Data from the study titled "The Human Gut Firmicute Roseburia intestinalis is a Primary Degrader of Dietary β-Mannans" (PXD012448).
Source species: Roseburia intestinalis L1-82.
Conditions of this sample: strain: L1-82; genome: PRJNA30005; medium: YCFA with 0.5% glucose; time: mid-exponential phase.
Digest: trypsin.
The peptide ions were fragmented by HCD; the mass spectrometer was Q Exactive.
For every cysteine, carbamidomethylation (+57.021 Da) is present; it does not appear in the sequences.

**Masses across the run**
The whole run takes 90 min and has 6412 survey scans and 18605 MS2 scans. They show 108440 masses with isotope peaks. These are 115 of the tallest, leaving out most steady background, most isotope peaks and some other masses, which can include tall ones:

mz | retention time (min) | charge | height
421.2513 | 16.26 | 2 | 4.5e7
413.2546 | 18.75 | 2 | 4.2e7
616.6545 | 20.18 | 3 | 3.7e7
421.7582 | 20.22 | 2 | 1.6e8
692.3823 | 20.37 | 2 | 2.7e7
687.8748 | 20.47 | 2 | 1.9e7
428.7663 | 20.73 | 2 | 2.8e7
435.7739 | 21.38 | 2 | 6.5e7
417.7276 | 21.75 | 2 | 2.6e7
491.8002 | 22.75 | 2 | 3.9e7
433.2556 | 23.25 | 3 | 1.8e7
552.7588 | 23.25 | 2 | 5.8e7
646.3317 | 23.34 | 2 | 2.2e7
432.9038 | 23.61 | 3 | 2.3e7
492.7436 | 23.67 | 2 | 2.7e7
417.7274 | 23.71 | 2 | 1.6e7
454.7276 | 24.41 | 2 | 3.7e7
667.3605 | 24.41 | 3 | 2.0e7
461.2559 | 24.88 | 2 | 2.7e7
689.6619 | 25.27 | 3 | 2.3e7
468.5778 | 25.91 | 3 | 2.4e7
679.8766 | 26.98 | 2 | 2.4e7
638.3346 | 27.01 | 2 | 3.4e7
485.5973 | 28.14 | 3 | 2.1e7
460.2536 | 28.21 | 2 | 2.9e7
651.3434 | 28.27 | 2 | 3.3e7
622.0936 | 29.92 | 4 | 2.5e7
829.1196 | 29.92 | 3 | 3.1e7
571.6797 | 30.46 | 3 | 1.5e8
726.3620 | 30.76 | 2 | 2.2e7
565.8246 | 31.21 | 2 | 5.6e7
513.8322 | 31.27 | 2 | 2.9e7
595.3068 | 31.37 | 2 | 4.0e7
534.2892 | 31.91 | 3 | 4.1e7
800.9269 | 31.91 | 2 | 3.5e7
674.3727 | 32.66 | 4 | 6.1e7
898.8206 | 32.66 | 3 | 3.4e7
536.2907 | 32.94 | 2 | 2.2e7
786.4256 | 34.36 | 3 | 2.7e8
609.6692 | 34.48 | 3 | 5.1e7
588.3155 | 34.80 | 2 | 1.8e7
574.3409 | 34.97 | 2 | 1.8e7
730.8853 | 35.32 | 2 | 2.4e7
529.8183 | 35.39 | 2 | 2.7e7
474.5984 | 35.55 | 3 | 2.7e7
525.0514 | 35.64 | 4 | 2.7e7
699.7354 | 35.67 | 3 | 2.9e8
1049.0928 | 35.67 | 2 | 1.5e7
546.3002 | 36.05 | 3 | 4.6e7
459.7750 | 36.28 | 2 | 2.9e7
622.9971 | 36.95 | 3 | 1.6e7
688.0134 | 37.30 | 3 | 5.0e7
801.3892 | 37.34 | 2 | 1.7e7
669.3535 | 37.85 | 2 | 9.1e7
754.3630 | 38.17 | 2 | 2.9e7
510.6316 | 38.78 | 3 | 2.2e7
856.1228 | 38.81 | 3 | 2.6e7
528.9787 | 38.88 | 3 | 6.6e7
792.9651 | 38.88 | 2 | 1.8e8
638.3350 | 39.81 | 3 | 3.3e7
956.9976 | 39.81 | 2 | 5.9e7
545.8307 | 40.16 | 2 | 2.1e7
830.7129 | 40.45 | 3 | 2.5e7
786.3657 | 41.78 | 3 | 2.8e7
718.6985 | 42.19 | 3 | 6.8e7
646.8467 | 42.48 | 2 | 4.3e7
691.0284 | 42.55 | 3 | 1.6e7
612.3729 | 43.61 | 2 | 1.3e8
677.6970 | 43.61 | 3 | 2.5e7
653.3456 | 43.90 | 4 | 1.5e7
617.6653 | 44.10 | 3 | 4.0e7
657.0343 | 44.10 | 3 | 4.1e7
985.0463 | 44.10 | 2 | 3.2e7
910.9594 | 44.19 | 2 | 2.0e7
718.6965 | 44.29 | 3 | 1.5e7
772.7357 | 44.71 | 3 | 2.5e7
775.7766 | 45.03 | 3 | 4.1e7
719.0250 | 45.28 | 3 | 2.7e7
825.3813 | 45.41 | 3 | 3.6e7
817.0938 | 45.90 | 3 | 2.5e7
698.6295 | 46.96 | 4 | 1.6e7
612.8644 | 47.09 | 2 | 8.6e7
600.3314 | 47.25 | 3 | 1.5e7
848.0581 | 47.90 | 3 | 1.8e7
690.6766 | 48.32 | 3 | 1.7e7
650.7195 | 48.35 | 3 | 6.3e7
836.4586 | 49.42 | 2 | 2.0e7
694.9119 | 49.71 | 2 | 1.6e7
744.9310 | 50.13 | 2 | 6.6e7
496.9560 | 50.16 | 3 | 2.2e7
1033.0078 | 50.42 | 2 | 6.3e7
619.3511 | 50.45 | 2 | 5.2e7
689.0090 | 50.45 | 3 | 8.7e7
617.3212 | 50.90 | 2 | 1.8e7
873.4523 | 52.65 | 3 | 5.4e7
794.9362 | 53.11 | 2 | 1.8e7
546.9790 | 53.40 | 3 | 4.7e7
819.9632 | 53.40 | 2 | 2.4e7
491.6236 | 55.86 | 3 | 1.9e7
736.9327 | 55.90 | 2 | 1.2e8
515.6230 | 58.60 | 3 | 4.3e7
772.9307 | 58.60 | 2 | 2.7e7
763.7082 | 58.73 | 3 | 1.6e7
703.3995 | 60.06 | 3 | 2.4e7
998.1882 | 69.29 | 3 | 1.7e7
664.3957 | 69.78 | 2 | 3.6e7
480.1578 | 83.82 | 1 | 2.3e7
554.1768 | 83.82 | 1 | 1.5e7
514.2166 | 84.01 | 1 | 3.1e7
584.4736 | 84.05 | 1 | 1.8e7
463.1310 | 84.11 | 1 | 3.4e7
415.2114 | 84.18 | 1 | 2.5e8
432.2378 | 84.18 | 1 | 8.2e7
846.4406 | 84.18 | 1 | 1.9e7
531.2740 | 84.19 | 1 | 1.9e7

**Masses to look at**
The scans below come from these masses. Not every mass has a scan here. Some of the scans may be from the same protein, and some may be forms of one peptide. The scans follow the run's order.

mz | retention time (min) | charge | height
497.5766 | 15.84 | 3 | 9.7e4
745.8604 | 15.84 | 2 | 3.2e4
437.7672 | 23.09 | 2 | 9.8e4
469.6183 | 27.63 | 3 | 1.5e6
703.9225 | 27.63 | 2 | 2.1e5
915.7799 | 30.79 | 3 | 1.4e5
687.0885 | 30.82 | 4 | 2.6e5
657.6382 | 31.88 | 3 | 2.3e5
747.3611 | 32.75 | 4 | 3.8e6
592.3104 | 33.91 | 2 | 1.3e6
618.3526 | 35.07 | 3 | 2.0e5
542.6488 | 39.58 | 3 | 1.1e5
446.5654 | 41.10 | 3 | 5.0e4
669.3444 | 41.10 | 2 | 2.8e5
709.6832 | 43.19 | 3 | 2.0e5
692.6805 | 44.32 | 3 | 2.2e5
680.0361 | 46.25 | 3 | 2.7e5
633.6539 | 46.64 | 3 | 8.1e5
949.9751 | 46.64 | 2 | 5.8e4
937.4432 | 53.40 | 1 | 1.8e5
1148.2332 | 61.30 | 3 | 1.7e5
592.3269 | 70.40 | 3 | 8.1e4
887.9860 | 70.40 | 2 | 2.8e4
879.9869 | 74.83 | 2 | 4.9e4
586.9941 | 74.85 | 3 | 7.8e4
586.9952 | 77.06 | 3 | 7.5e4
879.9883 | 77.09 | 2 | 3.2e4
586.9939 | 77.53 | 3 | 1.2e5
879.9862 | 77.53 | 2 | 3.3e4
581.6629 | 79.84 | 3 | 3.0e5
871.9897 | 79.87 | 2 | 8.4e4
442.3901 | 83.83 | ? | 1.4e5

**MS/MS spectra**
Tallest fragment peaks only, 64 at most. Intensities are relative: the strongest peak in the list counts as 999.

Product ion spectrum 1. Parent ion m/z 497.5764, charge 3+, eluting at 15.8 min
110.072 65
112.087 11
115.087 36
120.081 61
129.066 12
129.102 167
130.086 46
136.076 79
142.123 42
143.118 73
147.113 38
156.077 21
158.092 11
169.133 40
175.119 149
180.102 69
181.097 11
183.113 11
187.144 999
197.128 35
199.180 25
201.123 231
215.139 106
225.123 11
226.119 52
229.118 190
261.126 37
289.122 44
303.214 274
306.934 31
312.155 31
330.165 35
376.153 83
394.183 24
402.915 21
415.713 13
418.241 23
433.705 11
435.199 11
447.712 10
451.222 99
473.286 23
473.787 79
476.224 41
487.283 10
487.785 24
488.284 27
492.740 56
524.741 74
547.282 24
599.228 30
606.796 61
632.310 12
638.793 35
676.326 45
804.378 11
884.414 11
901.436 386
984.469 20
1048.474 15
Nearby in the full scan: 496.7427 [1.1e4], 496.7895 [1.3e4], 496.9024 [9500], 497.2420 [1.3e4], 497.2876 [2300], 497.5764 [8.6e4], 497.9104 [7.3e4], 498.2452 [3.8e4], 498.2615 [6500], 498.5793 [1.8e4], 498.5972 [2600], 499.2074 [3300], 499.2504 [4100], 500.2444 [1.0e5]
Proposed peptide: TIDIM(ox)PQEEDKR
ID confidence: near certain, 99%
Close rivals: nothing close
Labelled peaks: 112.087 imm R-NH3; 158.092 y1-NH3; 175.119 y1; 187.144 a2; 197.128 b2-H2O; 201.123 int(ID-CO); 215.139 b2; 226.119 int(PQ); 229.118 int(ID); 261.126 int(IM(ox)); 303.214 y2; 312.155 b3-H2O; 330.165 b3; 376.153 int(DIM(ox)); 394.183 y6-NH3^2+; 418.241 y3; 451.222 y7^2+; 492.740 y8-CH4SO^2+; 524.741 y8^2+; 547.282 y4; 599.228 int(PQEED); 606.796 y10-CH4SO^2+; 638.793 y10^2+; 676.326 y5; 804.378 y6; 884.414 y7-NH3; 901.436 y7; 984.469 y8-CH4SO; 1048.474 y8

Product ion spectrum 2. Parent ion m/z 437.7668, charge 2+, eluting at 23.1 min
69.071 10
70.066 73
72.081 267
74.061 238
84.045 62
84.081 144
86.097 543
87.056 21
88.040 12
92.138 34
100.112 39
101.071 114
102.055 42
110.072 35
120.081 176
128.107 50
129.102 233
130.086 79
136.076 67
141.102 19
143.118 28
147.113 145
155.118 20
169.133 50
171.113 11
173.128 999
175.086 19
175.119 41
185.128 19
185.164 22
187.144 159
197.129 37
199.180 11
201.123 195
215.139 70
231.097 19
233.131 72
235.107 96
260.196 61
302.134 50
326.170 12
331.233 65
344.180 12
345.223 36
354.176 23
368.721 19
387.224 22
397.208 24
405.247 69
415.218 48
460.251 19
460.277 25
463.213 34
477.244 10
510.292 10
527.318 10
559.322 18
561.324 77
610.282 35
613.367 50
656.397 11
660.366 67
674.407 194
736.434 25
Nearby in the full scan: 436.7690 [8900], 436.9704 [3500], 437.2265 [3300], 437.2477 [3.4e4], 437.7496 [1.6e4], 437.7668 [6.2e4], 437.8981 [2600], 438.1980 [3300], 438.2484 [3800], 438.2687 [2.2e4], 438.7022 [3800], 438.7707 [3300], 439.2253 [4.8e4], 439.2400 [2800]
Proposed peptide: TVLTEALK
ID confidence: near certain, 99%
Close rivals: nothing close
Labelled peaks: 72.081 imm V; 74.061 a1; 84.045 imm E-H2O; 84.081 imm K-NH3; 86.097 imm L/I; 102.055 imm E; 129.102 y1-H2O; 130.086 y1-NH3; 147.113 y1; 173.128 a2; 185.128 int(AL); 201.123 b2; 231.097 int(TE); 260.196 y2; 302.134 int(TEA); 326.170 int(LTE-H2O); 331.233 y3; 344.180 int(LTE); 415.218 int(LTEA); 460.277 y4; 561.324 y5; 656.397 y6-H2O; 674.407 y6
Likely also present: TLTVDIGR, 2+, precursor 437.75. Ions: 175.119 y1; 215.139 b2; 345.223 y3; 460.251 y4; 559.322 y5; 660.366 y6

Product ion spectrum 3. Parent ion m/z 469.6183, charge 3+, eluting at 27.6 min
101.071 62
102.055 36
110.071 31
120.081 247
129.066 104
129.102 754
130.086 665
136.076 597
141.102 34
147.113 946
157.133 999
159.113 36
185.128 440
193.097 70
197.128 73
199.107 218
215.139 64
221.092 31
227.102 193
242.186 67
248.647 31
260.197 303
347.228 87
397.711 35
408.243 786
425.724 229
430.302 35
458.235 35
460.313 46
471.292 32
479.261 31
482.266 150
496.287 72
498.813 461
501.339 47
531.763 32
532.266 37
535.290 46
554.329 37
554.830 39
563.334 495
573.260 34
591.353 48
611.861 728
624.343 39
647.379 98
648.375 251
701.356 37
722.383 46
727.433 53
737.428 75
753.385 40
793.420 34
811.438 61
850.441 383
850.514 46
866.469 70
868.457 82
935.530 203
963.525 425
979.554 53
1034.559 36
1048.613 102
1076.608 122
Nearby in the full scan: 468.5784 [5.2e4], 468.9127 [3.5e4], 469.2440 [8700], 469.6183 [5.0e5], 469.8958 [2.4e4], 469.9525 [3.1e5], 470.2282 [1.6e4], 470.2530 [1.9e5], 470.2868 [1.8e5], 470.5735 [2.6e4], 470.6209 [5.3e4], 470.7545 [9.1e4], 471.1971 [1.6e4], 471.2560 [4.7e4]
Proposed peptide: LAPELRPEAGLLK
ID confidence: near certain, 99%
Close rivals: nothing close
Labelled peaks: 101.071 int(AG-CO); 102.055 imm E; 129.066 int(AG); 129.102 y1-H2O; 130.086 y1-NH3; 147.113 y1; 157.133 a2; 185.128 b2; 199.107 int(PE-CO); 227.102 int(PE); 242.186 y2-H2O; 260.197 y2; 408.243 y11^3+; 430.302 y4; 496.287 int(PELR); 498.813 y9^2+; 501.339 y5; 554.329 y10-H2O^2+; 554.830 y10-H2O^2+ iso1; 563.334 y10^2+; 611.861 y11^2+; 647.379 y12^2+; 722.383 int(PELRPE); 727.433 y7; 1034.559 b10

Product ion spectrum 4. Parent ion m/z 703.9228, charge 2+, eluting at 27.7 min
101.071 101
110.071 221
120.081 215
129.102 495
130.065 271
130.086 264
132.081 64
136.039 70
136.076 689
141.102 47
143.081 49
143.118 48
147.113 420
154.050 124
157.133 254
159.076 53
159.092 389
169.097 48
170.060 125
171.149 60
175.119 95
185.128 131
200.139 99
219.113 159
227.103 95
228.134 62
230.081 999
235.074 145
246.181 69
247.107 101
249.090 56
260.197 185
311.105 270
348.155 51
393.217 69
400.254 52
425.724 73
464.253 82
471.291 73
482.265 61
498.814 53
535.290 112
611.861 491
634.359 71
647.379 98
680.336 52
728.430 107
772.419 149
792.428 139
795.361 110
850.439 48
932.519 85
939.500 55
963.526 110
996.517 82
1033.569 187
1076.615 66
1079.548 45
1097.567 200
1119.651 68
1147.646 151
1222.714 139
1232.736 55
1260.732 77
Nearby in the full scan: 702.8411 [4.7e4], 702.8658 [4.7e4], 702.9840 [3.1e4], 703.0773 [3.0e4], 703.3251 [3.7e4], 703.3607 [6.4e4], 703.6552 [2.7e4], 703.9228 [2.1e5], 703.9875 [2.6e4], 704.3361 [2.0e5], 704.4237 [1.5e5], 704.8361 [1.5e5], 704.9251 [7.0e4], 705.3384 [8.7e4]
Same neutral mass as scan 3, at another charge and at about the same time. Recurring here: scan 3's b2, y1, y2, y9^2+, y11^2+ and y12^2+.
Proposed peptide: LAPELRPEAGLLK
ID confidence: very likely, 85%
Close rivals: anything else - long shot, 15%
Labelled peaks: 129.102 y1-H2O; 130.086 y1-NH3; 147.113 y1; 157.133 a2; 185.128 b2; 260.197 y2; 393.217 b4-H2O; 498.814 y9^2+; 611.861 y11^2+; 647.379 y12^2+; 1119.651 a11; 1147.646 b11; 1222.714 y11; 1232.736 a12; 1260.732 b12
Likely also present: YM(ox)TGFGTVAAM(ox)VK, 2+, precursor 704.34. Ions: 246.181 y2; 311.105 b2; 464.253 y4; 535.290 y5; 634.359 y6; 792.428 y8; 939.500 y9; 996.517 y10; 1097.567 y11

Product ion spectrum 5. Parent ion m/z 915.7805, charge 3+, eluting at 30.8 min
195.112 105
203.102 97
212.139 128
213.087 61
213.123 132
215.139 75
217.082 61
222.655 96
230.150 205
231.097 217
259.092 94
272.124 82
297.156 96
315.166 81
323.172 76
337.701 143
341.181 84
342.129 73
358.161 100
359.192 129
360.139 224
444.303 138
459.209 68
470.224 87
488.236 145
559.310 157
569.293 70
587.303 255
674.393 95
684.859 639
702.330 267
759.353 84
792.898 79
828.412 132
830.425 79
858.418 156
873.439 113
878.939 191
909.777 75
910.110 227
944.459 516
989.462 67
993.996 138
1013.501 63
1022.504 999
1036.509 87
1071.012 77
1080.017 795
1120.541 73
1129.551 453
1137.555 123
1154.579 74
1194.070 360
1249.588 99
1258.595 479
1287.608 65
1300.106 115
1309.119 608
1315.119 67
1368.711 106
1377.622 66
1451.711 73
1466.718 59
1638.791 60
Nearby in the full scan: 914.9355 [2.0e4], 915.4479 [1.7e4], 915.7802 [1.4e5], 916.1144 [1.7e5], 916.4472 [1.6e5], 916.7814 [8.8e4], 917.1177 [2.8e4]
Proposed peptide: KTEEVDGVMTATDTLTYSETEIRR
ID confidence: near certain, 99%
Close rivals: nothing close
Labelled peaks: 203.102 int(TE-CO); 212.139 b2-H2O; 213.087 int(TE-H2O); 213.123 b2-NH3; 215.139 int(TL); 217.082 int(TD); 222.655 y3^2+; 230.150 b2; 231.097 int(TE); 259.092 int(EE); 272.124 int(VDG); 337.701 y5^2+; 341.181 b3-H2O; 342.129 int(TEE-H2O); 358.161 int(EEV); 359.192 b3; 360.139 int(TEE); 444.303 y3; 459.209 int(TEEV); 470.224 b4-H2O; 488.236 b4; 559.310 a5; 569.293 b5-H2O; 587.303 b5; 674.393 y5; 684.859 y11^2+; 702.330 b6; 759.353 b7; 792.898 y13^2+; 828.412 y14^2+; 830.425 a8; 858.418 b8; 873.439 y7-NH3; 878.939 y15^2+; 909.777 prec-H2O^3+; 910.110 prec-NH3^3+; 944.459 y16^2+; 989.462 b9; 993.996 y17^2+; 1013.501 y18-H2O^2+; 1022.504 y18^2+; 1036.509 y8-NH3; 1071.012 y19-H2O^2+; 1080.017 y19^2+; 1120.541 y20-H2O^2+; 1129.551 y20^2+; 1137.555 y9-NH3; 1154.579 y9; 1194.070 y21^2+; 1249.588 y22-H2O^2+; 1258.595 y22^2+; 1300.106 y23-H2O^2+; 1309.119 y23^2+; 1368.711 y11; 1377.622 b13; 1466.718 y12-NH3; 1638.791 y14-NH3

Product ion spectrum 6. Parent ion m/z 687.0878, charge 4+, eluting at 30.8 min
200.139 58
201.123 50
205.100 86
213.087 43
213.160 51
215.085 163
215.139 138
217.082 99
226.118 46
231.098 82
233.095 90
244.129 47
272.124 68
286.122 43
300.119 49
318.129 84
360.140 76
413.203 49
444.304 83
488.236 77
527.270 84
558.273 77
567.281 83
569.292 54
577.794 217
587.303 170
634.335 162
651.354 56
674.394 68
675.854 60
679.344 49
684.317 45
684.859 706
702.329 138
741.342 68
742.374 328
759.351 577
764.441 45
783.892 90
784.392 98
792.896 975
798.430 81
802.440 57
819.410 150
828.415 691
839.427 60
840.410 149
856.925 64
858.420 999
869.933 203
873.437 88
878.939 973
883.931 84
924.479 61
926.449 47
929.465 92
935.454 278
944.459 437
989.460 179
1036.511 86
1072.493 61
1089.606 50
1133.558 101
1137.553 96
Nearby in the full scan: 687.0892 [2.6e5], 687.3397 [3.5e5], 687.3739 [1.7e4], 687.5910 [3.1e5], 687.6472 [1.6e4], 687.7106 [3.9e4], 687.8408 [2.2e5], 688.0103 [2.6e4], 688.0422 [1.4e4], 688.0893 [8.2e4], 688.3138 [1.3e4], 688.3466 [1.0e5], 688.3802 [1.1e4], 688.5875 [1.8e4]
The same neutral mass as scan 5, at another charge and at about the same time. Recurring here: that scan's b9, y3, y5, y11^2+, y13^2+, y14^2+, y15^2+ and y16^2+.
Proposed peptide: KTEEVDGVMTATDTLTYSETEIRR
ID confidence: near certain, 99%
Close rivals: nothing close
Labelled peaks: 205.100 int(MT-CO); 213.087 int(TE-H2O); 215.085 int(MT-H2O); 215.139 int(TL); 217.082 int(TD); 231.098 int(TE); 233.095 int(MT); 272.124 int(VDG); 300.119 int(TDT-H2O); 318.129 int(TDT); 360.140 int(TEE); 444.304 y3; 488.236 b4; 527.270 y8^2+; 569.292 b5-H2O; 577.794 y9^2+; 587.303 b5; 634.335 y10^2+; 674.394 y5; 675.854 y11-H2O^2+; 684.317 b6-H2O; 684.859 y11^2+; 702.329 b6; 741.342 b7-H2O; 742.374 y12^2+; 759.351 b7; 783.892 y13-H2O^2+; 784.392 y13-H2O^2+ iso1; 792.896 y13^2+; 819.410 y14-H2O^2+; 828.415 y14^2+; 840.410 b8-H2O; 858.420 b8; 869.933 y15-H2O^2+; 873.437 y7-NH3; 878.939 y15^2+; 935.454 y16-H2O^2+; 944.459 y16^2+; 989.460 b9; 1036.511 y8-NH3; 1072.493 b10-H2O; 1137.553 y9-NH3

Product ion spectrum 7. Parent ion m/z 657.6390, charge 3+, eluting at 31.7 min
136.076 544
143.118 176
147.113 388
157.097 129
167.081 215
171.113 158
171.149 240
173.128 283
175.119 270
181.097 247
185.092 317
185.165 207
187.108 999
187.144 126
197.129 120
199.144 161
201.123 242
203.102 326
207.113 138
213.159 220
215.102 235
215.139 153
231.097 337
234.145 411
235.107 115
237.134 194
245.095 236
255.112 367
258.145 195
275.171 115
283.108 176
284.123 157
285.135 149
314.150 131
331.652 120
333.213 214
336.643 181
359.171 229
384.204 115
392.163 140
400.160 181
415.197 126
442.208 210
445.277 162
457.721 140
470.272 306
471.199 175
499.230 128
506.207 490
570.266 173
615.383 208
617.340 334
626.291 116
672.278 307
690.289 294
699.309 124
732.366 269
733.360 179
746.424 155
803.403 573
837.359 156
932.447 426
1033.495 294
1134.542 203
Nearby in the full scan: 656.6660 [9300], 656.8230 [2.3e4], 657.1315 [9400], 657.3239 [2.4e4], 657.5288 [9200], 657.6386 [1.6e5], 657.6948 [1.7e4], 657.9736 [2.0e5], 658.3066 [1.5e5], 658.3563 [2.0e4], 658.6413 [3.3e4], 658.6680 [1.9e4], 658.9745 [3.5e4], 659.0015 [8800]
Proposed peptide: DVTENMDKYEMGIAVQK
ID confidence: very likely, 90%
Close rivals: nothing close
Labelled peaks: 136.076 imm Y; 147.113 y1; 187.108 a2; 215.102 b2; 258.145 y2-NH3; 275.171 y2; 445.277 y4; 615.383 y6; 746.424 y7

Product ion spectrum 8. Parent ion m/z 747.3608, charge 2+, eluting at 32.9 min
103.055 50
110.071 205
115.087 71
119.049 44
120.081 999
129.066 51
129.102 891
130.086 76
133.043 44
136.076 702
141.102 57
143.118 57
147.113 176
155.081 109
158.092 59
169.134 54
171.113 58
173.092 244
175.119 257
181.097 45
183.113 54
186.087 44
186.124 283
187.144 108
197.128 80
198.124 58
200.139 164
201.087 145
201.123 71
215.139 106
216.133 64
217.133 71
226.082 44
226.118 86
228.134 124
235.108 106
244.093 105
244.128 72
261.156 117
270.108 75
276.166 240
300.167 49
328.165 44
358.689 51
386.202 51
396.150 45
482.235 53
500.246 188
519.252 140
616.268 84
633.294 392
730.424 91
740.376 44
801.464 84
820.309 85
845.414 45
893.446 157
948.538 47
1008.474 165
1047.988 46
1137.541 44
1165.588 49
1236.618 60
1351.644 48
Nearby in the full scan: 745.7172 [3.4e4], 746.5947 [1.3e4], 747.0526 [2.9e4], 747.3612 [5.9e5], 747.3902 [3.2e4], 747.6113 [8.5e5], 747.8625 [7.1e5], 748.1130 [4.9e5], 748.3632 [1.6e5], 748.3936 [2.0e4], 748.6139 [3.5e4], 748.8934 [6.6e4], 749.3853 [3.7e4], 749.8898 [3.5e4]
Proposed peptide: unidentified
Several fragments fit a peptide of similar m/z: AEGKNPFTLTSKPGDGSYQDFLNNETR, 4+, precursor 747.36. Ions: 175.119 y1; 201.087 b2; 276.166 y2; 386.202 b4; 500.246 b5; 519.252 y4; 633.294 y5; 845.414 b8; 893.446 y7; 1008.474 y8

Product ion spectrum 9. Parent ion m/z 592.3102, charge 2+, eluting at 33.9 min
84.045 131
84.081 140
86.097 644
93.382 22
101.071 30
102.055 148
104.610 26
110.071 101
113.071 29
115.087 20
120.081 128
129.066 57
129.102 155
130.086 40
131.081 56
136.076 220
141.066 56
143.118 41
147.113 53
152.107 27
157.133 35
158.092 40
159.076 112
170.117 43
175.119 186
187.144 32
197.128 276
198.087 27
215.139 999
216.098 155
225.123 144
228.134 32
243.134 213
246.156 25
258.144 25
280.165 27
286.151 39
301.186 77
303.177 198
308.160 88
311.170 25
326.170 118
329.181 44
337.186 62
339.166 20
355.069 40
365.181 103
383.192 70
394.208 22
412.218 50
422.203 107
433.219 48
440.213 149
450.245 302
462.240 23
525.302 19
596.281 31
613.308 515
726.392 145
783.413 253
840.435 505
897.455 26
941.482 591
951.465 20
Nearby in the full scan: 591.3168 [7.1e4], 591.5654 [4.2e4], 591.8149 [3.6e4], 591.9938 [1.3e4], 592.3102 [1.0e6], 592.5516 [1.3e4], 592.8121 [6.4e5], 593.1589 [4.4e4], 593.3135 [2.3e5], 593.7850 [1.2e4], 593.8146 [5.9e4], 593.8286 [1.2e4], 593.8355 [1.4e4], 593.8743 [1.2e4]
Proposed peptide: ELTGGLYFGAR
ID confidence: near certain, 99%
Close rivals: nothing close
Labelled peaks: 84.045 imm E-H2O; 86.097 imm L/I; 101.071 int(GA-CO); 102.055 a1; 120.081 imm F; 129.066 int(GA); 131.081 int(TG-CO); 136.076 imm Y; 141.066 int(TG-H2O); 158.092 y1-NH3; 159.076 int(TG); 175.119 y1; 198.087 int(TGG-H2O); 215.139 a2; 216.098 int(TGG); 225.123 b2-H2O; 228.134 int(GGL); 243.134 b2; 246.156 y2; 286.151 y3-NH3; 303.177 y3; 326.170 b3-H2O; 329.181 int(LTGG); 383.192 b4-H2O; 433.219 y4-NH3; 440.213 b5-H2O; 450.245 y4; 462.240 y9-H2O^2+; 596.281 y5-NH3; 613.308 y5; 726.392 y6; 783.413 y7; 840.435 y8; 941.482 y9

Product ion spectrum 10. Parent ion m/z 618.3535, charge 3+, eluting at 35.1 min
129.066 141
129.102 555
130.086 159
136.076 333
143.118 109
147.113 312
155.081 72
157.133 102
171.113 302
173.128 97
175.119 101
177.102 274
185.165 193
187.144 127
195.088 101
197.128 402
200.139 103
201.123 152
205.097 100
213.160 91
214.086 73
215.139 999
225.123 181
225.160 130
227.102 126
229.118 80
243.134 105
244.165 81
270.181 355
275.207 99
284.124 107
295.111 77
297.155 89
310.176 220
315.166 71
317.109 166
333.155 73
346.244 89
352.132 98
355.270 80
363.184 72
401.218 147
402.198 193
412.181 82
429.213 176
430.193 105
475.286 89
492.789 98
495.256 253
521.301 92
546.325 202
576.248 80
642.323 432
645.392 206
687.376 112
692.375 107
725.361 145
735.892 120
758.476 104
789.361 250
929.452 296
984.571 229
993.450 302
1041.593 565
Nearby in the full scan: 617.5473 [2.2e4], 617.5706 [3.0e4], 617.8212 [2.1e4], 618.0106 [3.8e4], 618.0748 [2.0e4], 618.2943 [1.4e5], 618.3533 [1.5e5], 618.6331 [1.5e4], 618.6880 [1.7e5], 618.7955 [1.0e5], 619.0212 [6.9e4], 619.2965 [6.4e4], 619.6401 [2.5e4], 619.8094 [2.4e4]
Proposed peptide: IGVISGDGIGPEIVAEAKK
ID confidence: near certain, 99%
Close rivals: nothing close
Labelled peaks: 129.102 y1-H2O; 130.086 y1-NH3; 143.118 a2; 147.113 y1; 171.113 b2; 270.181 b3; 275.207 y2; 284.124 int(GPE); 317.109 int(SGDG); 346.244 y3; 475.286 y4; 492.789 y9^2+; 521.301 y10^2+; 546.325 y5; 645.392 y6; 692.375 y14^2+; 735.892 y15^2+; 758.476 y7; 984.571 y9; 1041.593 y10
Likely also present: EIGFM(ox)FGQYK, 2+, precursor 618.29. Ions: 243.134 b2; 310.176 y2; 495.256 y4; 642.323 y5; 789.361 y6; 993.450 y8

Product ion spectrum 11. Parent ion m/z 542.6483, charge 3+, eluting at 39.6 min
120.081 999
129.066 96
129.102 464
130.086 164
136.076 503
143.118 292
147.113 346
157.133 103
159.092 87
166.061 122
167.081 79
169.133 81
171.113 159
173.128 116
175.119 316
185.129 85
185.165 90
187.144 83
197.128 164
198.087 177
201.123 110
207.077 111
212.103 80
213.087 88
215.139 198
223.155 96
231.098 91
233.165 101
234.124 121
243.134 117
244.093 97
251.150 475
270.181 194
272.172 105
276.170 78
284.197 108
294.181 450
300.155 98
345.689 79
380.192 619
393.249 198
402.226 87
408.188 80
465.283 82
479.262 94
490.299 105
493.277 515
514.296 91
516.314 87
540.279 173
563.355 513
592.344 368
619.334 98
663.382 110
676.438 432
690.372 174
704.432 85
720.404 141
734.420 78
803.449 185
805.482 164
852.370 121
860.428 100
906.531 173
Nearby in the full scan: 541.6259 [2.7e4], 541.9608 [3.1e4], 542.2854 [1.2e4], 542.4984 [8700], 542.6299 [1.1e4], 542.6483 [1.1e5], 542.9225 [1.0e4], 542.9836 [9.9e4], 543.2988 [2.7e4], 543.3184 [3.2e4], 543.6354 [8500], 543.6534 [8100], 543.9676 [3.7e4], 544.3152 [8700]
Proposed peptide: LHEIVQTEIGLVFK
ID confidence: near certain, 99%
Close rivals: nothing close
Labelled peaks: 120.081 imm F; 129.102 y1-H2O; 130.086 y1-NH3; 143.118 int(IG-CO); 147.113 y1; 171.113 int(IG); 197.128 y3^2+; 213.087 int(TE-H2O); 215.139 int(EI-CO); 223.155 a2; 231.098 int(TE); 243.134 int(EI); 251.150 b2; 270.181 int(GLV); 276.170 y2-H2O; 284.197 int(IGL); 294.181 y2; 300.155 int(EIG); 380.192 b3; 393.249 y3; 402.226 b7-H2O^2+; 465.283 a4; 479.262 int(HEIV); 493.277 b4; 563.355 y5; 592.344 b5; 676.438 y6; 720.404 b6; 805.482 y7; 906.531 y8

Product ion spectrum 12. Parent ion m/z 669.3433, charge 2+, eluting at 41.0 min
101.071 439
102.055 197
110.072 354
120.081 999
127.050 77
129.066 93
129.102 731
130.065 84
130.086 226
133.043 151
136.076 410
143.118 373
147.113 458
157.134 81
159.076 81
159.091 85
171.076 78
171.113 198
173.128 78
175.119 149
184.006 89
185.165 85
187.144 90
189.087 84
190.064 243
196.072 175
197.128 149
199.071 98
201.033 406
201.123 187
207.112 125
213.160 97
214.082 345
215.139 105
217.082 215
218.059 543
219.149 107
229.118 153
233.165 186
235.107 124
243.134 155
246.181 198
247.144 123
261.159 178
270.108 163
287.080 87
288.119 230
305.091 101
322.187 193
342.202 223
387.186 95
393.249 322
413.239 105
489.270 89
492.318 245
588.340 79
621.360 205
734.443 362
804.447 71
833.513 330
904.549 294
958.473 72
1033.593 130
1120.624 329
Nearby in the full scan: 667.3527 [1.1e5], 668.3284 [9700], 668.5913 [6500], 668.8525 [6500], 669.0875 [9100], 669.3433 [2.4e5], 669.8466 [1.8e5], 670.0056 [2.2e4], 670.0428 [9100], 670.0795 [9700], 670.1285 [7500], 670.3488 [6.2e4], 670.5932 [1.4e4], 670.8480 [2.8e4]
Proposed peptide: GCSEAVLEVFVK
ID confidence: near certain, 99%
Close rivals: nothing close
Labelled peaks: 102.055 imm E; 120.081 imm F; 129.102 y1-H2O; 130.086 y1-NH3; 133.043 imm C(cam); 147.113 y1; 190.064 a2; 218.059 b2; 246.181 y2; 270.108 int(SEA-H2O); 287.080 b3-H2O; 288.119 int(SEA); 305.091 b3; 342.202 int(VLE); 387.186 int(SEAV); 393.249 y3; 413.239 int(EAVL); 489.270 int(LEVF); 492.318 y4; 621.360 y5; 734.443 y6; 833.513 y7; 904.549 y8; 1033.593 y9; 1120.624 y10

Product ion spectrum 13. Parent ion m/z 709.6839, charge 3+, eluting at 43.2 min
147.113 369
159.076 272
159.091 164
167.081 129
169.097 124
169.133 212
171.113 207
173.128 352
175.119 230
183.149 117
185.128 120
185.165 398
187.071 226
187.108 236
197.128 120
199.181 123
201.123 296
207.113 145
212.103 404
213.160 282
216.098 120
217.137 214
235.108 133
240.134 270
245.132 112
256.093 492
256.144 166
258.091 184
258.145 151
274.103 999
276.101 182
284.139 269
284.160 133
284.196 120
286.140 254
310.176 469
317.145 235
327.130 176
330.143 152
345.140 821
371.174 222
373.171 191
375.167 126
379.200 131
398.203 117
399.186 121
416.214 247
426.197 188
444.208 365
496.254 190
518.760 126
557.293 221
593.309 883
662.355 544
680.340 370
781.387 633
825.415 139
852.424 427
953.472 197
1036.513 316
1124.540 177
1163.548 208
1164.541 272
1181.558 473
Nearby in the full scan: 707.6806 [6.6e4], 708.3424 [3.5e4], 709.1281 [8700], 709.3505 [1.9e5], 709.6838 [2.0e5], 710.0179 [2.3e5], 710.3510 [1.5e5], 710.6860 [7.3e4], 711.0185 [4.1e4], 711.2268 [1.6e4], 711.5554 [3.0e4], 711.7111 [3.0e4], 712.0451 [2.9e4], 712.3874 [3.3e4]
Proposed peptide: ASDAVLMGSIGGNTATSPWYK picked at isotope +1
ID confidence: near certain, 99%
Close rivals: nothing close
Labelled peaks: 147.113 y1; 159.076 b2; 159.091 imm W; 171.113 int(AV); 173.128 int(SI-CO); 185.165 int(VL-CO); 187.071 int(DA); 201.123 int(SI); 213.160 int(VL); 216.098 int(NT); 217.137 int(LM-CO); 240.134 int(GSI-H2O); 245.132 int(LM); 256.093 b3-H2O; 256.144 int(PW-CO); 258.091 int(MGS-H2O); 258.145 int(GSI); 274.103 b3; 276.101 int(MGS); 284.139 int(PW); 284.196 int(AVL); 286.140 int(DAV); 310.176 y2; 317.145 a4; 327.130 b4-H2O; 330.143 int(GGNT); 345.140 b4; 371.174 int(SPW); 373.171 int(SDAV); 416.214 a5; 426.197 b5-H2O; 444.208 b5; 496.254 y3; 557.293 b6; 593.309 y4; 680.340 y5; 781.387 y6; 852.424 y7; 953.472 y8; 1124.540 y10; 1163.548 y11-H2O; 1164.541 y11-NH3; 1181.558 y11

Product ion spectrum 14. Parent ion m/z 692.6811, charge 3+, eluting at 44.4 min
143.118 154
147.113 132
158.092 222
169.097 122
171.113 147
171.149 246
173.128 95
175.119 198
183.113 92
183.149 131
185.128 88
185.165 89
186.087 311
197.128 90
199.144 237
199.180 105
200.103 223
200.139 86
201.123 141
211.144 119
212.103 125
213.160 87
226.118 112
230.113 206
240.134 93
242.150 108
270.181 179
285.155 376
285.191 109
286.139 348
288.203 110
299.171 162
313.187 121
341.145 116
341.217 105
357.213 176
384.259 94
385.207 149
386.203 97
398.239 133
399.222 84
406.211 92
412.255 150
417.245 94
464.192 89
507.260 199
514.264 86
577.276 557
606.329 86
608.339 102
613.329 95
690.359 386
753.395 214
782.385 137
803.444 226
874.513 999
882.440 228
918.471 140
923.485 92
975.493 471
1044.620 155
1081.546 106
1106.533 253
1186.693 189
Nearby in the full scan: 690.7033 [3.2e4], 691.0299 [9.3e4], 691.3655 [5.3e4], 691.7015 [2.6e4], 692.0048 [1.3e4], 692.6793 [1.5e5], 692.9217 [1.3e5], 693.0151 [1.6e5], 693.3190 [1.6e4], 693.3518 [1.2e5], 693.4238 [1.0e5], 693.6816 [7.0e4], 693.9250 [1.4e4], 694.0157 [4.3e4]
Proposed peptide: NAVTQVGTAQMGDLICERI
ID confidence: near certain, 99%
Close rivals: nothing close
Labelled peaks: 158.092 a2; 186.087 b2; 212.103 int(GTA-H2O); 230.113 int(GTA); 285.155 b3; 286.139 int(GDL); 288.203 y2; 386.203 b4; 399.222 int(GDLI); 417.245 y3; 514.264 b5; 577.276 y4; 613.329 b6; 690.359 y5; 753.395 b8-H2O; 803.444 y6; 918.471 y7; 975.493 y8; 1106.533 y9
Likely also present: VVAAGIPLVYINR, 2+, precursor 692.92. Ions: 175.119 y1; 199.144 b2; 270.181 b3; 341.217 b4; 398.239 b5; 874.513 y7; 1044.620 y9; 1186.693 y11

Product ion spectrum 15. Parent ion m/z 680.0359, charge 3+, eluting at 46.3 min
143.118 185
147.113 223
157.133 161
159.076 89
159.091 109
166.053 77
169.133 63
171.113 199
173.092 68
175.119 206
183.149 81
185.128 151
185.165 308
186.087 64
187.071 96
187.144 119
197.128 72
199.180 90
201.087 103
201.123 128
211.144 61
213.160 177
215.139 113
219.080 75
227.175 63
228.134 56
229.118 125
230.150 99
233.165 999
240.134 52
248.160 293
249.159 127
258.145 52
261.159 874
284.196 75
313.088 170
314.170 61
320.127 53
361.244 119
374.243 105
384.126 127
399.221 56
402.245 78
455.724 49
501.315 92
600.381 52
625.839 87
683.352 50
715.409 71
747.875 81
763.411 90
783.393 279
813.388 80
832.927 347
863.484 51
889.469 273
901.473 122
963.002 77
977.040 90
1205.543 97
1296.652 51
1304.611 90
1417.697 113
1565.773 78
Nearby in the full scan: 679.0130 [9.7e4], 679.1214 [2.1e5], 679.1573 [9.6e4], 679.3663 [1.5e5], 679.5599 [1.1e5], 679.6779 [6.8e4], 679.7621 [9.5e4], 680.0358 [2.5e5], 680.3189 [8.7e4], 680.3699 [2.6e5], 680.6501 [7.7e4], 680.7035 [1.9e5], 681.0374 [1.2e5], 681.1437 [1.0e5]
Proposed peptide: IFIVAEDAALRDSFELTK
ID confidence: near certain, 99%
Close rivals: nothing close
Labelled peaks: 143.118 int(VA-CO); 147.113 y1; 157.133 int(AL-CO); 159.076 int(DA-CO); 171.113 int(VA); 173.092 int(AE-CO); 185.128 int(AL); 185.165 int(IV-CO); 187.071 int(DA); 187.144 int(LT-CO); 197.128 int(LT-H2O); 201.087 int(AE); 213.160 int(IV); 215.139 int(LT); 230.150 y2-H2O; 233.165 a2; 248.160 y2; 261.159 b2; 284.196 int(IVA); 361.244 y3; 374.243 b3; 625.839 y11^2+; 683.352 y12^2+; 747.875 y13^2+; 783.393 y14^2+; 832.927 y15^2+; 889.469 y16^2+; 963.002 y17^2+; 1565.773 y14

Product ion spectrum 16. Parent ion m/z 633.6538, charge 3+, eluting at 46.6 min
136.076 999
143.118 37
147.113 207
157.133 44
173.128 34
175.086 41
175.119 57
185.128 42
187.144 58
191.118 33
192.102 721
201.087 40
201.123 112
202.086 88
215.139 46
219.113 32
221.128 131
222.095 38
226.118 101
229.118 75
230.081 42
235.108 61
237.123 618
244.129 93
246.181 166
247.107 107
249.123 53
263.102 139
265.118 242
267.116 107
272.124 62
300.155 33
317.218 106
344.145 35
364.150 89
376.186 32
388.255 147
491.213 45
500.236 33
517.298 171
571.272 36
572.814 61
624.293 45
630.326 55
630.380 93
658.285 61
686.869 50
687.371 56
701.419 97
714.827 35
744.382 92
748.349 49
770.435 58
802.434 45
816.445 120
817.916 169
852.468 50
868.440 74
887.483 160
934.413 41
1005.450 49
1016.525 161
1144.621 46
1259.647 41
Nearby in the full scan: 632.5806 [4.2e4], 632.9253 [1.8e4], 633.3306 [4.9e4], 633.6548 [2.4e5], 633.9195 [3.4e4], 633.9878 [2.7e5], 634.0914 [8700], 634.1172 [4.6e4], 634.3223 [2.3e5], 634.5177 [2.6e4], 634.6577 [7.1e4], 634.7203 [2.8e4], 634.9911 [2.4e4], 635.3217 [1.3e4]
Proposed peptide: YTFDLDKEADAIEAAVK
ID confidence: near certain, 99%
Close rivals: nothing close
Labelled peaks: 136.076 imm Y; 147.113 y1; 157.133 int(AI-CO); 185.128 int(AI); 201.087 int(EA); 201.123 int(DL-CO); 221.128 int(TF-CO); 229.118 int(DL); 235.108 int(FD-CO); 237.123 a2; 244.129 int(DK); 246.181 y2; 247.107 b2-H2O; 249.123 int(TF); 263.102 int(FD); 265.118 b2; 272.124 int(EAA); 300.155 int(DAI); 317.218 y3; 344.145 int(DLD); 364.150 int(TFD); 376.186 int(FDL); 388.255 y4; 491.213 int(FDLD); 517.298 y5; 572.814 y11^2+; 630.326 y12^2+; 630.380 y6; 686.869 y13^2+; 687.371 y13^2+ iso1; 701.419 y7; 744.382 y14^2+; 816.445 y8; 817.916 y15^2+; 868.440 y16^2+; 887.483 y9; 1016.525 y10; 1144.621 y11; 1259.647 y12

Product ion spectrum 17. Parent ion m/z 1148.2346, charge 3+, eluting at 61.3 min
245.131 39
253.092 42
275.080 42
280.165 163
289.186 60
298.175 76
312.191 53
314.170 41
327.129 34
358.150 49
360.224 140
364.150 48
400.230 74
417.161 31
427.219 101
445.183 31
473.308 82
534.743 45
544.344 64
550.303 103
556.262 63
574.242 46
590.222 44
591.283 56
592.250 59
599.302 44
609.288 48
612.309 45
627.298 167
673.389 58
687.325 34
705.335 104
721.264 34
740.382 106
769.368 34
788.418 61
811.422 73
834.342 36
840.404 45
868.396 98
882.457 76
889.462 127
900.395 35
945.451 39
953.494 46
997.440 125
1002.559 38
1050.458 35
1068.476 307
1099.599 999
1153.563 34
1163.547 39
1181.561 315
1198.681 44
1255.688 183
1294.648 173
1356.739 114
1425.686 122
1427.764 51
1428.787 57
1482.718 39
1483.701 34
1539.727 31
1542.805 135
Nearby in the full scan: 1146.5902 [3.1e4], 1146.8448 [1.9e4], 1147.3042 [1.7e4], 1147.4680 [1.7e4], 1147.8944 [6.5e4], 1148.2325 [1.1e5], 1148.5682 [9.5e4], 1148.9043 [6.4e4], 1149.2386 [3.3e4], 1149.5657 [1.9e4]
Proposed peptide: YGHSFLYEAILMGGCSIDATGVPLTDEAIAAAK picked at isotope +1
ID confidence: near certain, 99%
Close rivals: nothing close
Labelled peaks: 245.131 int(LM); 275.080 int(GGC); 289.186 y3; 312.191 int(PLT); 314.170 int(EAI); 358.150 b3; 360.224 y4; 364.150 int(YEA); 417.161 int(TDEA); 427.219 int(PLTD); 445.183 b4; 473.308 y5; 534.743 b9^2+; 544.344 y6; 550.303 y11^2+; 556.262 int(PLTDE); 574.242 b5-H2O; 591.283 b10^2+; 592.250 b5; 627.298 int(PLTDEA); 673.389 y7; 687.325 b6-H2O; 705.335 b6; 788.418 y8; 840.404 a7; 868.396 b7; 889.462 y9; 997.440 b8; 1050.458 b9-H2O; 1068.476 b9; 1099.599 y11; 1153.563 a10; 1163.547 b10-H2O; 1181.561 b10; 1255.688 y13; 1294.648 b11; 1356.739 y14; 1425.686 b12; 1427.764 y15; 1482.718 b13; 1539.727 b14; 1542.805 y16

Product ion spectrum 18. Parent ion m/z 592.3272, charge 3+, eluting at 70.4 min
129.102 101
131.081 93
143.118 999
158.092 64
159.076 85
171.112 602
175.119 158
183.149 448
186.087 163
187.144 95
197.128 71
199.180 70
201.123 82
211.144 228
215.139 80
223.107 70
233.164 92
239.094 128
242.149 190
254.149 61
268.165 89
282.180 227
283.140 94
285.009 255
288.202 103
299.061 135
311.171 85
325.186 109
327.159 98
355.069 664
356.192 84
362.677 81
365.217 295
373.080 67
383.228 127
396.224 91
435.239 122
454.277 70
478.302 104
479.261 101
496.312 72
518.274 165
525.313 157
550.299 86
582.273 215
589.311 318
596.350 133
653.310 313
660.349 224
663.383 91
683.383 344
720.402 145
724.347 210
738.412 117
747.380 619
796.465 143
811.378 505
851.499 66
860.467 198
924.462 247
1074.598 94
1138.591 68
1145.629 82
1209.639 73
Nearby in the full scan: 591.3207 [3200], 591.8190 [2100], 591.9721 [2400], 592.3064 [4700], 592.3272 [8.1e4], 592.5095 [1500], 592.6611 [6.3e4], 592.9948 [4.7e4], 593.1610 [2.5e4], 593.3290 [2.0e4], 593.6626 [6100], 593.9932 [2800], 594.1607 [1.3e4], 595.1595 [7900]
Proposed peptide: GIANPIATILSAAM(ox)M(ox)LR
ID confidence: near certain, 99%
Close rivals: nothing close
Labelled peaks: 143.118 a2; 158.092 y1-NH3; 171.112 b2; 175.119 y1; 242.149 b3; 282.180 int(PIA); 283.140 int(ANP); 288.202 y2; 325.186 int(NPI); 327.159 y5^2+; 356.192 b4; 362.677 y6^2+; 383.228 int(PIAT); 396.224 int(IANP); 435.239 y3; 496.312 int(PIATI); 518.274 y4-CH4SO; 582.273 y4; 589.311 y5-CH4SO; 653.310 y5; 660.349 y6-CH4SO; 720.402 b8-H2O; 724.347 y6; 738.412 b8; 747.380 y7-CH4SO; 811.378 y7; 851.499 b9; 860.467 y8-CH4SO; 924.462 y8; 1074.598 y10-CH4SO; 1138.591 y10; 1145.629 y11-CH4SO; 1209.639 y11

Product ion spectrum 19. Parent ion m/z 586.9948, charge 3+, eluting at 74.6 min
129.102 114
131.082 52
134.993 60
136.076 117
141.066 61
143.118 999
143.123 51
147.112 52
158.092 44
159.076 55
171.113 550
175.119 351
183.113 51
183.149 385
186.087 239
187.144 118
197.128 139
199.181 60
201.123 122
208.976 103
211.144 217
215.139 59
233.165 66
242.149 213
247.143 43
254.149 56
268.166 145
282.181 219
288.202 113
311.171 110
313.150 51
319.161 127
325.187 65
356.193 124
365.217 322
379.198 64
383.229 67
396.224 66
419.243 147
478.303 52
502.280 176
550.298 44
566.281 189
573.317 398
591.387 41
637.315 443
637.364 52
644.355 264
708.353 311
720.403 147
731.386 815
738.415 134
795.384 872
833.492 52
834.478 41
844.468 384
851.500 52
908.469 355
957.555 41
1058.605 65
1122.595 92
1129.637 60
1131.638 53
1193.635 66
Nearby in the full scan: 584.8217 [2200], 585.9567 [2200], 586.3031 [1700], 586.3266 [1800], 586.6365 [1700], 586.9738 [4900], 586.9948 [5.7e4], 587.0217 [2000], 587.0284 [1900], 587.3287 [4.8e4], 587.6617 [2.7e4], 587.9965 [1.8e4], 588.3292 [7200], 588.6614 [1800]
Against scan 18, the neutral mass is about 16.00 Da lighter. Shared peaks include scan 18's b2, b3, b4, b8, b9, y1 and y2. Moved by the same mass, divided by the ion's charge: scan 18's y3 to 419.243, y4 to 566.281, y5 to 637.315, y5^2+ to 319.161, y6 to 708.353.
Proposed peptide: GIANPIATILSAAM(ox)MLR
ID confidence: near certain, 98%
Close rivals: nothing close
Labelled peaks: 131.082 int(SA-CO); 141.066 int(SA-H2O); 143.118 a2; 158.092 y1-NH3; 159.076 int(SA); 171.113 b2; 175.119 y1; 183.113 int(LS-H2O); 183.149 int(PI-CO); 186.087 int(AN); 187.144 int(TI-CO); 197.128 int(TI-H2O); 201.123 int(LS); 211.144 int(PI); 215.139 int(TI); 242.149 b3; 282.181 int(PIA); 288.202 y2; 319.161 y5^2+; 325.187 int(NPI); 356.193 b4; 383.229 int(PIAT); 396.224 int(IANP); 419.243 y3; 502.280 y4-CH4SO; 566.281 y4; 573.317 y5-CH4SO; 637.315 y5; 637.364 b7; 644.355 y6-CH4SO; 708.353 y6; 720.403 b8-H2O; 731.386 y7-CH4SO; 738.415 b8; 795.384 y7; 833.492 b9-H2O; 834.478 b9-NH3; 844.468 y8-CH4SO; 851.500 b9; 908.469 y8; 957.555 y9-CH4SO; 1058.605 y10-CH4SO; 1122.595 y10; 1129.637 y11-CH4SO; 1193.635 y11

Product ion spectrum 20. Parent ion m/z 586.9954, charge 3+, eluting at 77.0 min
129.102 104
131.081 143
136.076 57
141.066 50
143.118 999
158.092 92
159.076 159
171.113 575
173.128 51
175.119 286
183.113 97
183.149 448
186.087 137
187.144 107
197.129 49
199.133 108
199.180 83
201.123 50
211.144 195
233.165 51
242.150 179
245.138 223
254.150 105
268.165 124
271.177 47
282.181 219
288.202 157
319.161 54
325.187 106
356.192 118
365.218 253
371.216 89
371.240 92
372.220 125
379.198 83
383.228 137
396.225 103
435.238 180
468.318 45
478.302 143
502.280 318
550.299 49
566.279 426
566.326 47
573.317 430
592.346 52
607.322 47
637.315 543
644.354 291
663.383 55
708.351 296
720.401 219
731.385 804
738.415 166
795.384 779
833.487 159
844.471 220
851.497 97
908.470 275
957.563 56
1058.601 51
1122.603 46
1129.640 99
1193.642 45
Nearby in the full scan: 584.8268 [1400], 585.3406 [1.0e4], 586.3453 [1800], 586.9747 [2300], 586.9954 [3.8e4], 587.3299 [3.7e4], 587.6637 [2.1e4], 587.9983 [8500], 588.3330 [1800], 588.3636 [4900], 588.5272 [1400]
Same precursor as scan 19, but 2 min later. A modification may sit on another residue here, which would move the fragments between the two sites. Recurring here: scan 19's y4, y5, y5^2+, y6, y7, y8, y10 and y11.
Proposed peptide: GIANPIATILSAAMM(ox)LR
ID confidence: very likely, 90%
Close rivals: GIANPIATILSAAM(ox)MLR - long shot, 5%
Localization is not certain.
Labelled peaks under the best match: 131.081 int(SA-CO); 141.066 int(SA-H2O); 143.118 a2; 158.092 y1-NH3; 159.076 int(SA); 171.113 b2; 173.128 int(LS-CO); 175.119 y1; 183.113 int(LS-H2O); 183.149 int(PI-CO); 186.087 int(AN); 201.123 int(LS); 211.144 int(PI); 242.150 b3; 271.177 y2-NH3; 282.181 int(PIA); 288.202 y2; 319.161 y5^2+; 325.187 int(NPI); 356.192 b4; 371.240 y3-CH4SO; 383.228 int(PIAT); 396.225 int(IANP); 435.238 y3; 502.280 y4-CH4SO; 566.279 y4; 566.326 b6; 573.317 y5-CH4SO; 637.315 y5; 644.354 y6-CH4SO; 708.351 y6; 720.401 b8-H2O; 731.385 y7-CH4SO; 738.415 b8; 795.384 y7; 833.487 b9-H2O; 844.471 y8-CH4SO; 851.497 b9; 908.470 y8; 1058.601 y10-CH4SO; 1122.603 y10; 1129.640 y11-CH4SO; 1193.642 y11

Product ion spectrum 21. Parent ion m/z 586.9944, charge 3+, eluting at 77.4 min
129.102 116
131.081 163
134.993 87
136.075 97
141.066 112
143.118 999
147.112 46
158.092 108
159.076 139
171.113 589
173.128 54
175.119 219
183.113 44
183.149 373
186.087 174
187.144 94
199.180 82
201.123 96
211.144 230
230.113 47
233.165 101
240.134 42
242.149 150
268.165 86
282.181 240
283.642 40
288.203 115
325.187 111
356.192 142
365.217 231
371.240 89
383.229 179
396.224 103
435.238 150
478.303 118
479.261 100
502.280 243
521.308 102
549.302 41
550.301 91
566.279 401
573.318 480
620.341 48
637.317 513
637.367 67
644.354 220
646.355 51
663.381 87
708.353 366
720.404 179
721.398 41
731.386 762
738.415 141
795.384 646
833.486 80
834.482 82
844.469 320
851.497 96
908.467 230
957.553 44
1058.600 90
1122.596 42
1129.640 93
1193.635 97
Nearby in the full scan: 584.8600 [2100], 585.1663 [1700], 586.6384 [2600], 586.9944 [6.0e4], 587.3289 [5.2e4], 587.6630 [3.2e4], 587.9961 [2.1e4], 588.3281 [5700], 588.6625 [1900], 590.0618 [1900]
The same precursor as scan 19, but 3 min later. A modification may sit on another residue here, which would move the fragments between the two sites. The peaks in common include that scan's y2, y4, y5, y6, y7, y8, y10 and y11.
Proposed peptide: GIANPIATILSAAMM(ox)LR
ID confidence: very likely, 95%
Close rivals: nothing close
Labelled peaks: 131.081 int(SA-CO); 141.066 int(SA-H2O); 143.118 a2; 158.092 y1-NH3; 159.076 int(SA); 171.113 b2; 173.128 int(LS-CO); 175.119 y1; 183.113 int(LS-H2O); 183.149 int(PI-CO); 186.087 int(AN); 201.123 int(LS); 211.144 int(PI); 230.113 int(SAA); 242.149 b3; 282.181 int(PIA); 283.642 y4^2+; 288.203 y2; 325.187 int(NPI); 356.192 b4; 371.240 y3-CH4SO; 383.229 int(PIAT); 396.224 int(IANP); 435.238 y3; 502.280 y9-H2O^2+; 549.302 b6-NH3; 566.279 y4; 573.318 y5-CH4SO; 620.341 b7-NH3; 637.317 y5; 637.367 b7; 644.354 y6-CH4SO; 708.353 y6; 720.404 b8-H2O; 731.386 y7-CH4SO; 738.415 b8; 795.384 y7; 833.486 b9-H2O; 834.482 b9-H2O iso1; 844.469 y8-CH4SO; 851.497 b9; 908.467 y8; 957.553 y9-CH4SO; 1058.600 y10-CH4SO; 1122.596 y10; 1129.640 y11-CH4SO; 1193.635 y11

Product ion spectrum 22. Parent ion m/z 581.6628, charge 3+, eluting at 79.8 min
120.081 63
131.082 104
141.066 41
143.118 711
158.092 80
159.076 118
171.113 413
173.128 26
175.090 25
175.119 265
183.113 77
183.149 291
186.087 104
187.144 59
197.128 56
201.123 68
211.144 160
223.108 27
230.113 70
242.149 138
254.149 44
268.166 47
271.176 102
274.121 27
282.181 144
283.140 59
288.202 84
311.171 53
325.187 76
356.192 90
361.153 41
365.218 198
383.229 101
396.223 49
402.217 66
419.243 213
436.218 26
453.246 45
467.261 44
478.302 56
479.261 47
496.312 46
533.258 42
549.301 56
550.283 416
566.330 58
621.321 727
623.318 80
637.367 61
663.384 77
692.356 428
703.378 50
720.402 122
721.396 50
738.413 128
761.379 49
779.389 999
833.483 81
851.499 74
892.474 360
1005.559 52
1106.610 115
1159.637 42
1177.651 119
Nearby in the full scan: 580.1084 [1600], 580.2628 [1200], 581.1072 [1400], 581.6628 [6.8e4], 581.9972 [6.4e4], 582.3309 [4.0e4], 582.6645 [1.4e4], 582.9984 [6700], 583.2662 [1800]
Relative to scan 21, the neutral mass is about 15.99 Da lighter. Recurring here: scan 21's b2, b3, b4, b7, b8, b9, y1 and y2. Shifted by that mass: that scan's y3 to 419.243, y4 to 550.283, y5 to 621.321, y6 to 692.356, y7 to 779.389.
Proposed peptide: GIANPIATILSAAMMLR
ID confidence: near certain, 99%
Close rivals: nothing close
Labelled peaks: 131.082 int(SA-CO); 141.066 int(SA-H2O); 143.118 a2; 158.092 y1-NH3; 159.076 int(SA); 171.113 b2; 173.128 int(LS-CO); 175.119 y1; 183.113 int(LS-H2O); 183.149 int(PI-CO); 186.087 int(AN); 201.123 int(LS); 211.144 int(PI); 230.113 int(SAA); 242.149 b3; 271.176 y2-NH3; 274.121 int(AAM); 282.181 int(PIA); 283.140 int(ANP); 288.202 y2; 325.187 int(NPI); 356.192 b4; 361.153 int(SAAM); 383.229 int(PIAT); 396.223 int(IANP); 402.217 y3-NH3; 419.243 y3; 436.218 b5-NH3; 453.246 b5; 496.312 int(PIATI); 533.258 y4-NH3; 549.301 b6-NH3; 550.283 y4; 566.330 b6; 621.321 y5; 637.367 b7; 692.356 y6; 720.402 b8-H2O; 738.413 b8; 761.379 y7-H2O; 779.389 y7; 833.483 b9-H2O; 851.499 b9; 892.474 y8; 1005.559 y9; 1106.610 y10; 1159.637 y11-H2O; 1177.651 y11

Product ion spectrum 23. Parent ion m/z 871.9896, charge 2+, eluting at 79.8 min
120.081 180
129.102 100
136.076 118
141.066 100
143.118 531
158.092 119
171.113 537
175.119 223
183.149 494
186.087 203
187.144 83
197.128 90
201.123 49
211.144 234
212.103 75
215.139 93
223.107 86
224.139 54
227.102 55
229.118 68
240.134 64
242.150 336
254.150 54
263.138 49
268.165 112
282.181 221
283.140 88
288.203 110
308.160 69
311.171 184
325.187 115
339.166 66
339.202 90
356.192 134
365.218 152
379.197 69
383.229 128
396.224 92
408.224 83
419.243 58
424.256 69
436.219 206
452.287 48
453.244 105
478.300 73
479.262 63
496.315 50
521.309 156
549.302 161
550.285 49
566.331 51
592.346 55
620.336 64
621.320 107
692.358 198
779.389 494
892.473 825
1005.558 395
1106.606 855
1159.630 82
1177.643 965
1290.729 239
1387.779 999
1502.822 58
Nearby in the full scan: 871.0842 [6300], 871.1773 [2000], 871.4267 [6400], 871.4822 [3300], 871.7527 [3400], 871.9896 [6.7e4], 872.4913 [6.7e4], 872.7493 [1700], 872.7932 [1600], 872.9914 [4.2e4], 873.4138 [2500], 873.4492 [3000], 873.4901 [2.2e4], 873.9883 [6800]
The same neutral mass as scan 22, at another charge and at about the same time. The peaks in common include scan 22's y4, y5, y6, y7, y8, y9, y10 and y11.
Proposed peptide: GIANPIATILSAAMMLR
ID confidence: near certain, 99%
Close rivals: nothing close
Labelled peaks: 143.118 a2; 158.092 y1-NH3; 171.113 b2; 175.119 y1; 183.149 int(PI-CO); 186.087 int(AN); 187.144 int(TI-CO); 197.128 int(TI-H2O); 201.123 int(LS); 211.144 int(PI); 212.103 int(NP); 215.139 int(TI); 224.139 b3-H2O; 242.150 b3; 282.181 int(PIA); 283.140 int(ANP); 288.203 y2; 325.187 int(NPI); 339.166 b4-NH3; 356.192 b4; 383.229 int(PIAT); 396.224 int(IANP); 419.243 y3; 436.219 b5-NH3; 453.244 b5; 496.315 int(PIATI); 549.302 b6-NH3; 550.285 y4; 566.331 b6; 620.336 b7-NH3; 621.320 y5; 692.358 y6; 779.389 y7; 892.473 y8; 1005.558 y9; 1106.606 y10; 1159.630 y11-H2O; 1177.643 y11; 1290.729 y12; 1387.779 y13

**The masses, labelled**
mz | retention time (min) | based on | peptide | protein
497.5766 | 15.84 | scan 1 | TIDIM(ox)PQEEDKR | leuB
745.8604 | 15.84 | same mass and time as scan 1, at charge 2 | TIDIM(ox)PQEEDKR | leuB
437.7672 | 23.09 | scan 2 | TVLTEALK | valS
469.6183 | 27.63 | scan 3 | LAPELRPEAGLLK | leuB
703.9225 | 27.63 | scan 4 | LAPELRPEAGLLK | leuB
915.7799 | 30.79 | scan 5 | KTEEVDGVMTATDTLTYSETEIRR | leuB
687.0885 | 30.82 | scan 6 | KTEEVDGVMTATDTLTYSETEIRR | leuB
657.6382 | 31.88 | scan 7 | DVTENMDKYEMGIAVQK | valS
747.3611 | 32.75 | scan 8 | unassigned | -
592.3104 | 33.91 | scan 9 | ELTGGLYFGAR | leuB
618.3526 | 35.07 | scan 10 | IGVISGDGIGPEIVAEAKK | leuB
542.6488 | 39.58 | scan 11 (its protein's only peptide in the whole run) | LHEIVQTEIGLVFK | galT (rests on one peptide)
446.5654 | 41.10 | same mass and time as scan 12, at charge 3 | GCSEAVLEVFVK | valS
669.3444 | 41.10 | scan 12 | GCSEAVLEVFVK | valS
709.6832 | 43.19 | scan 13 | ASDAVLMGSIGGNTATSPWYK picked at isotope +1 | leuB
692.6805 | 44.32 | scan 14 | NAVTQVGTAQMGDLICERI | leuB
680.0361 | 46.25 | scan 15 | IFIVAEDAALRDSFELTK | valS
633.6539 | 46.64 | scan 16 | YTFDLDKEADAIEAAVK | leuB
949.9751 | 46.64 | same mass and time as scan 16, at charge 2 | YTFDLDKEADAIEAAVK | leuB
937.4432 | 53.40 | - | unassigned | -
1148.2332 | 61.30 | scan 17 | YGHSFLYEAILMGGCSIDATGVPLTDEAIAAAK picked at isotope +1 | leuB
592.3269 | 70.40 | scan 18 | GIANPIATILSAAM(ox)M(ox)LR | leuB
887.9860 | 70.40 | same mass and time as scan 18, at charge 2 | GIANPIATILSAAM(ox)M(ox)LR | leuB
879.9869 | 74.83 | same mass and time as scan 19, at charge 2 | GIANPIATILSAAM(ox)MLR | leuB
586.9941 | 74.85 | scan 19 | GIANPIATILSAAM(ox)MLR | leuB
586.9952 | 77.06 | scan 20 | GIANPIATILSAAMM(ox)LR (site uncertain) | leuB
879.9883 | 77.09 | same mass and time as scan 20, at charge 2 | GIANPIATILSAAMM(ox)LR (site uncertain) | leuB
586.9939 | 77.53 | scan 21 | GIANPIATILSAAMM(ox)LR | leuB
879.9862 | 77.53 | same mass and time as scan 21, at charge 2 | GIANPIATILSAAMM(ox)LR | leuB
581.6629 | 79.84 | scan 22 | GIANPIATILSAAMMLR | leuB
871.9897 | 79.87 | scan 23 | GIANPIATILSAAMMLR | leuB
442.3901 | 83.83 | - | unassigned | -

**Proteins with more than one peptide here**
- Scans 1, 3, 4, 5, 6, 9, 10, 13, 14, 16, 17, 18, 19, 20, 21, 22 and 23: 10 peptides of 3-isopropylmalate dehydrogenase (leuB, A0AAQ2Z883). These scans cover residues 5-23, 32-98, 140-174, 294-327 and 336-366 of its 366 residues.
- Scans 2, 7, 12 and 15: 4 peptides of Valine--tRNA ligase (valS, A0AAQ2UA76). These scans cover residues 155-166, 625-641, 681-688 and 760-777 of its 887 residues.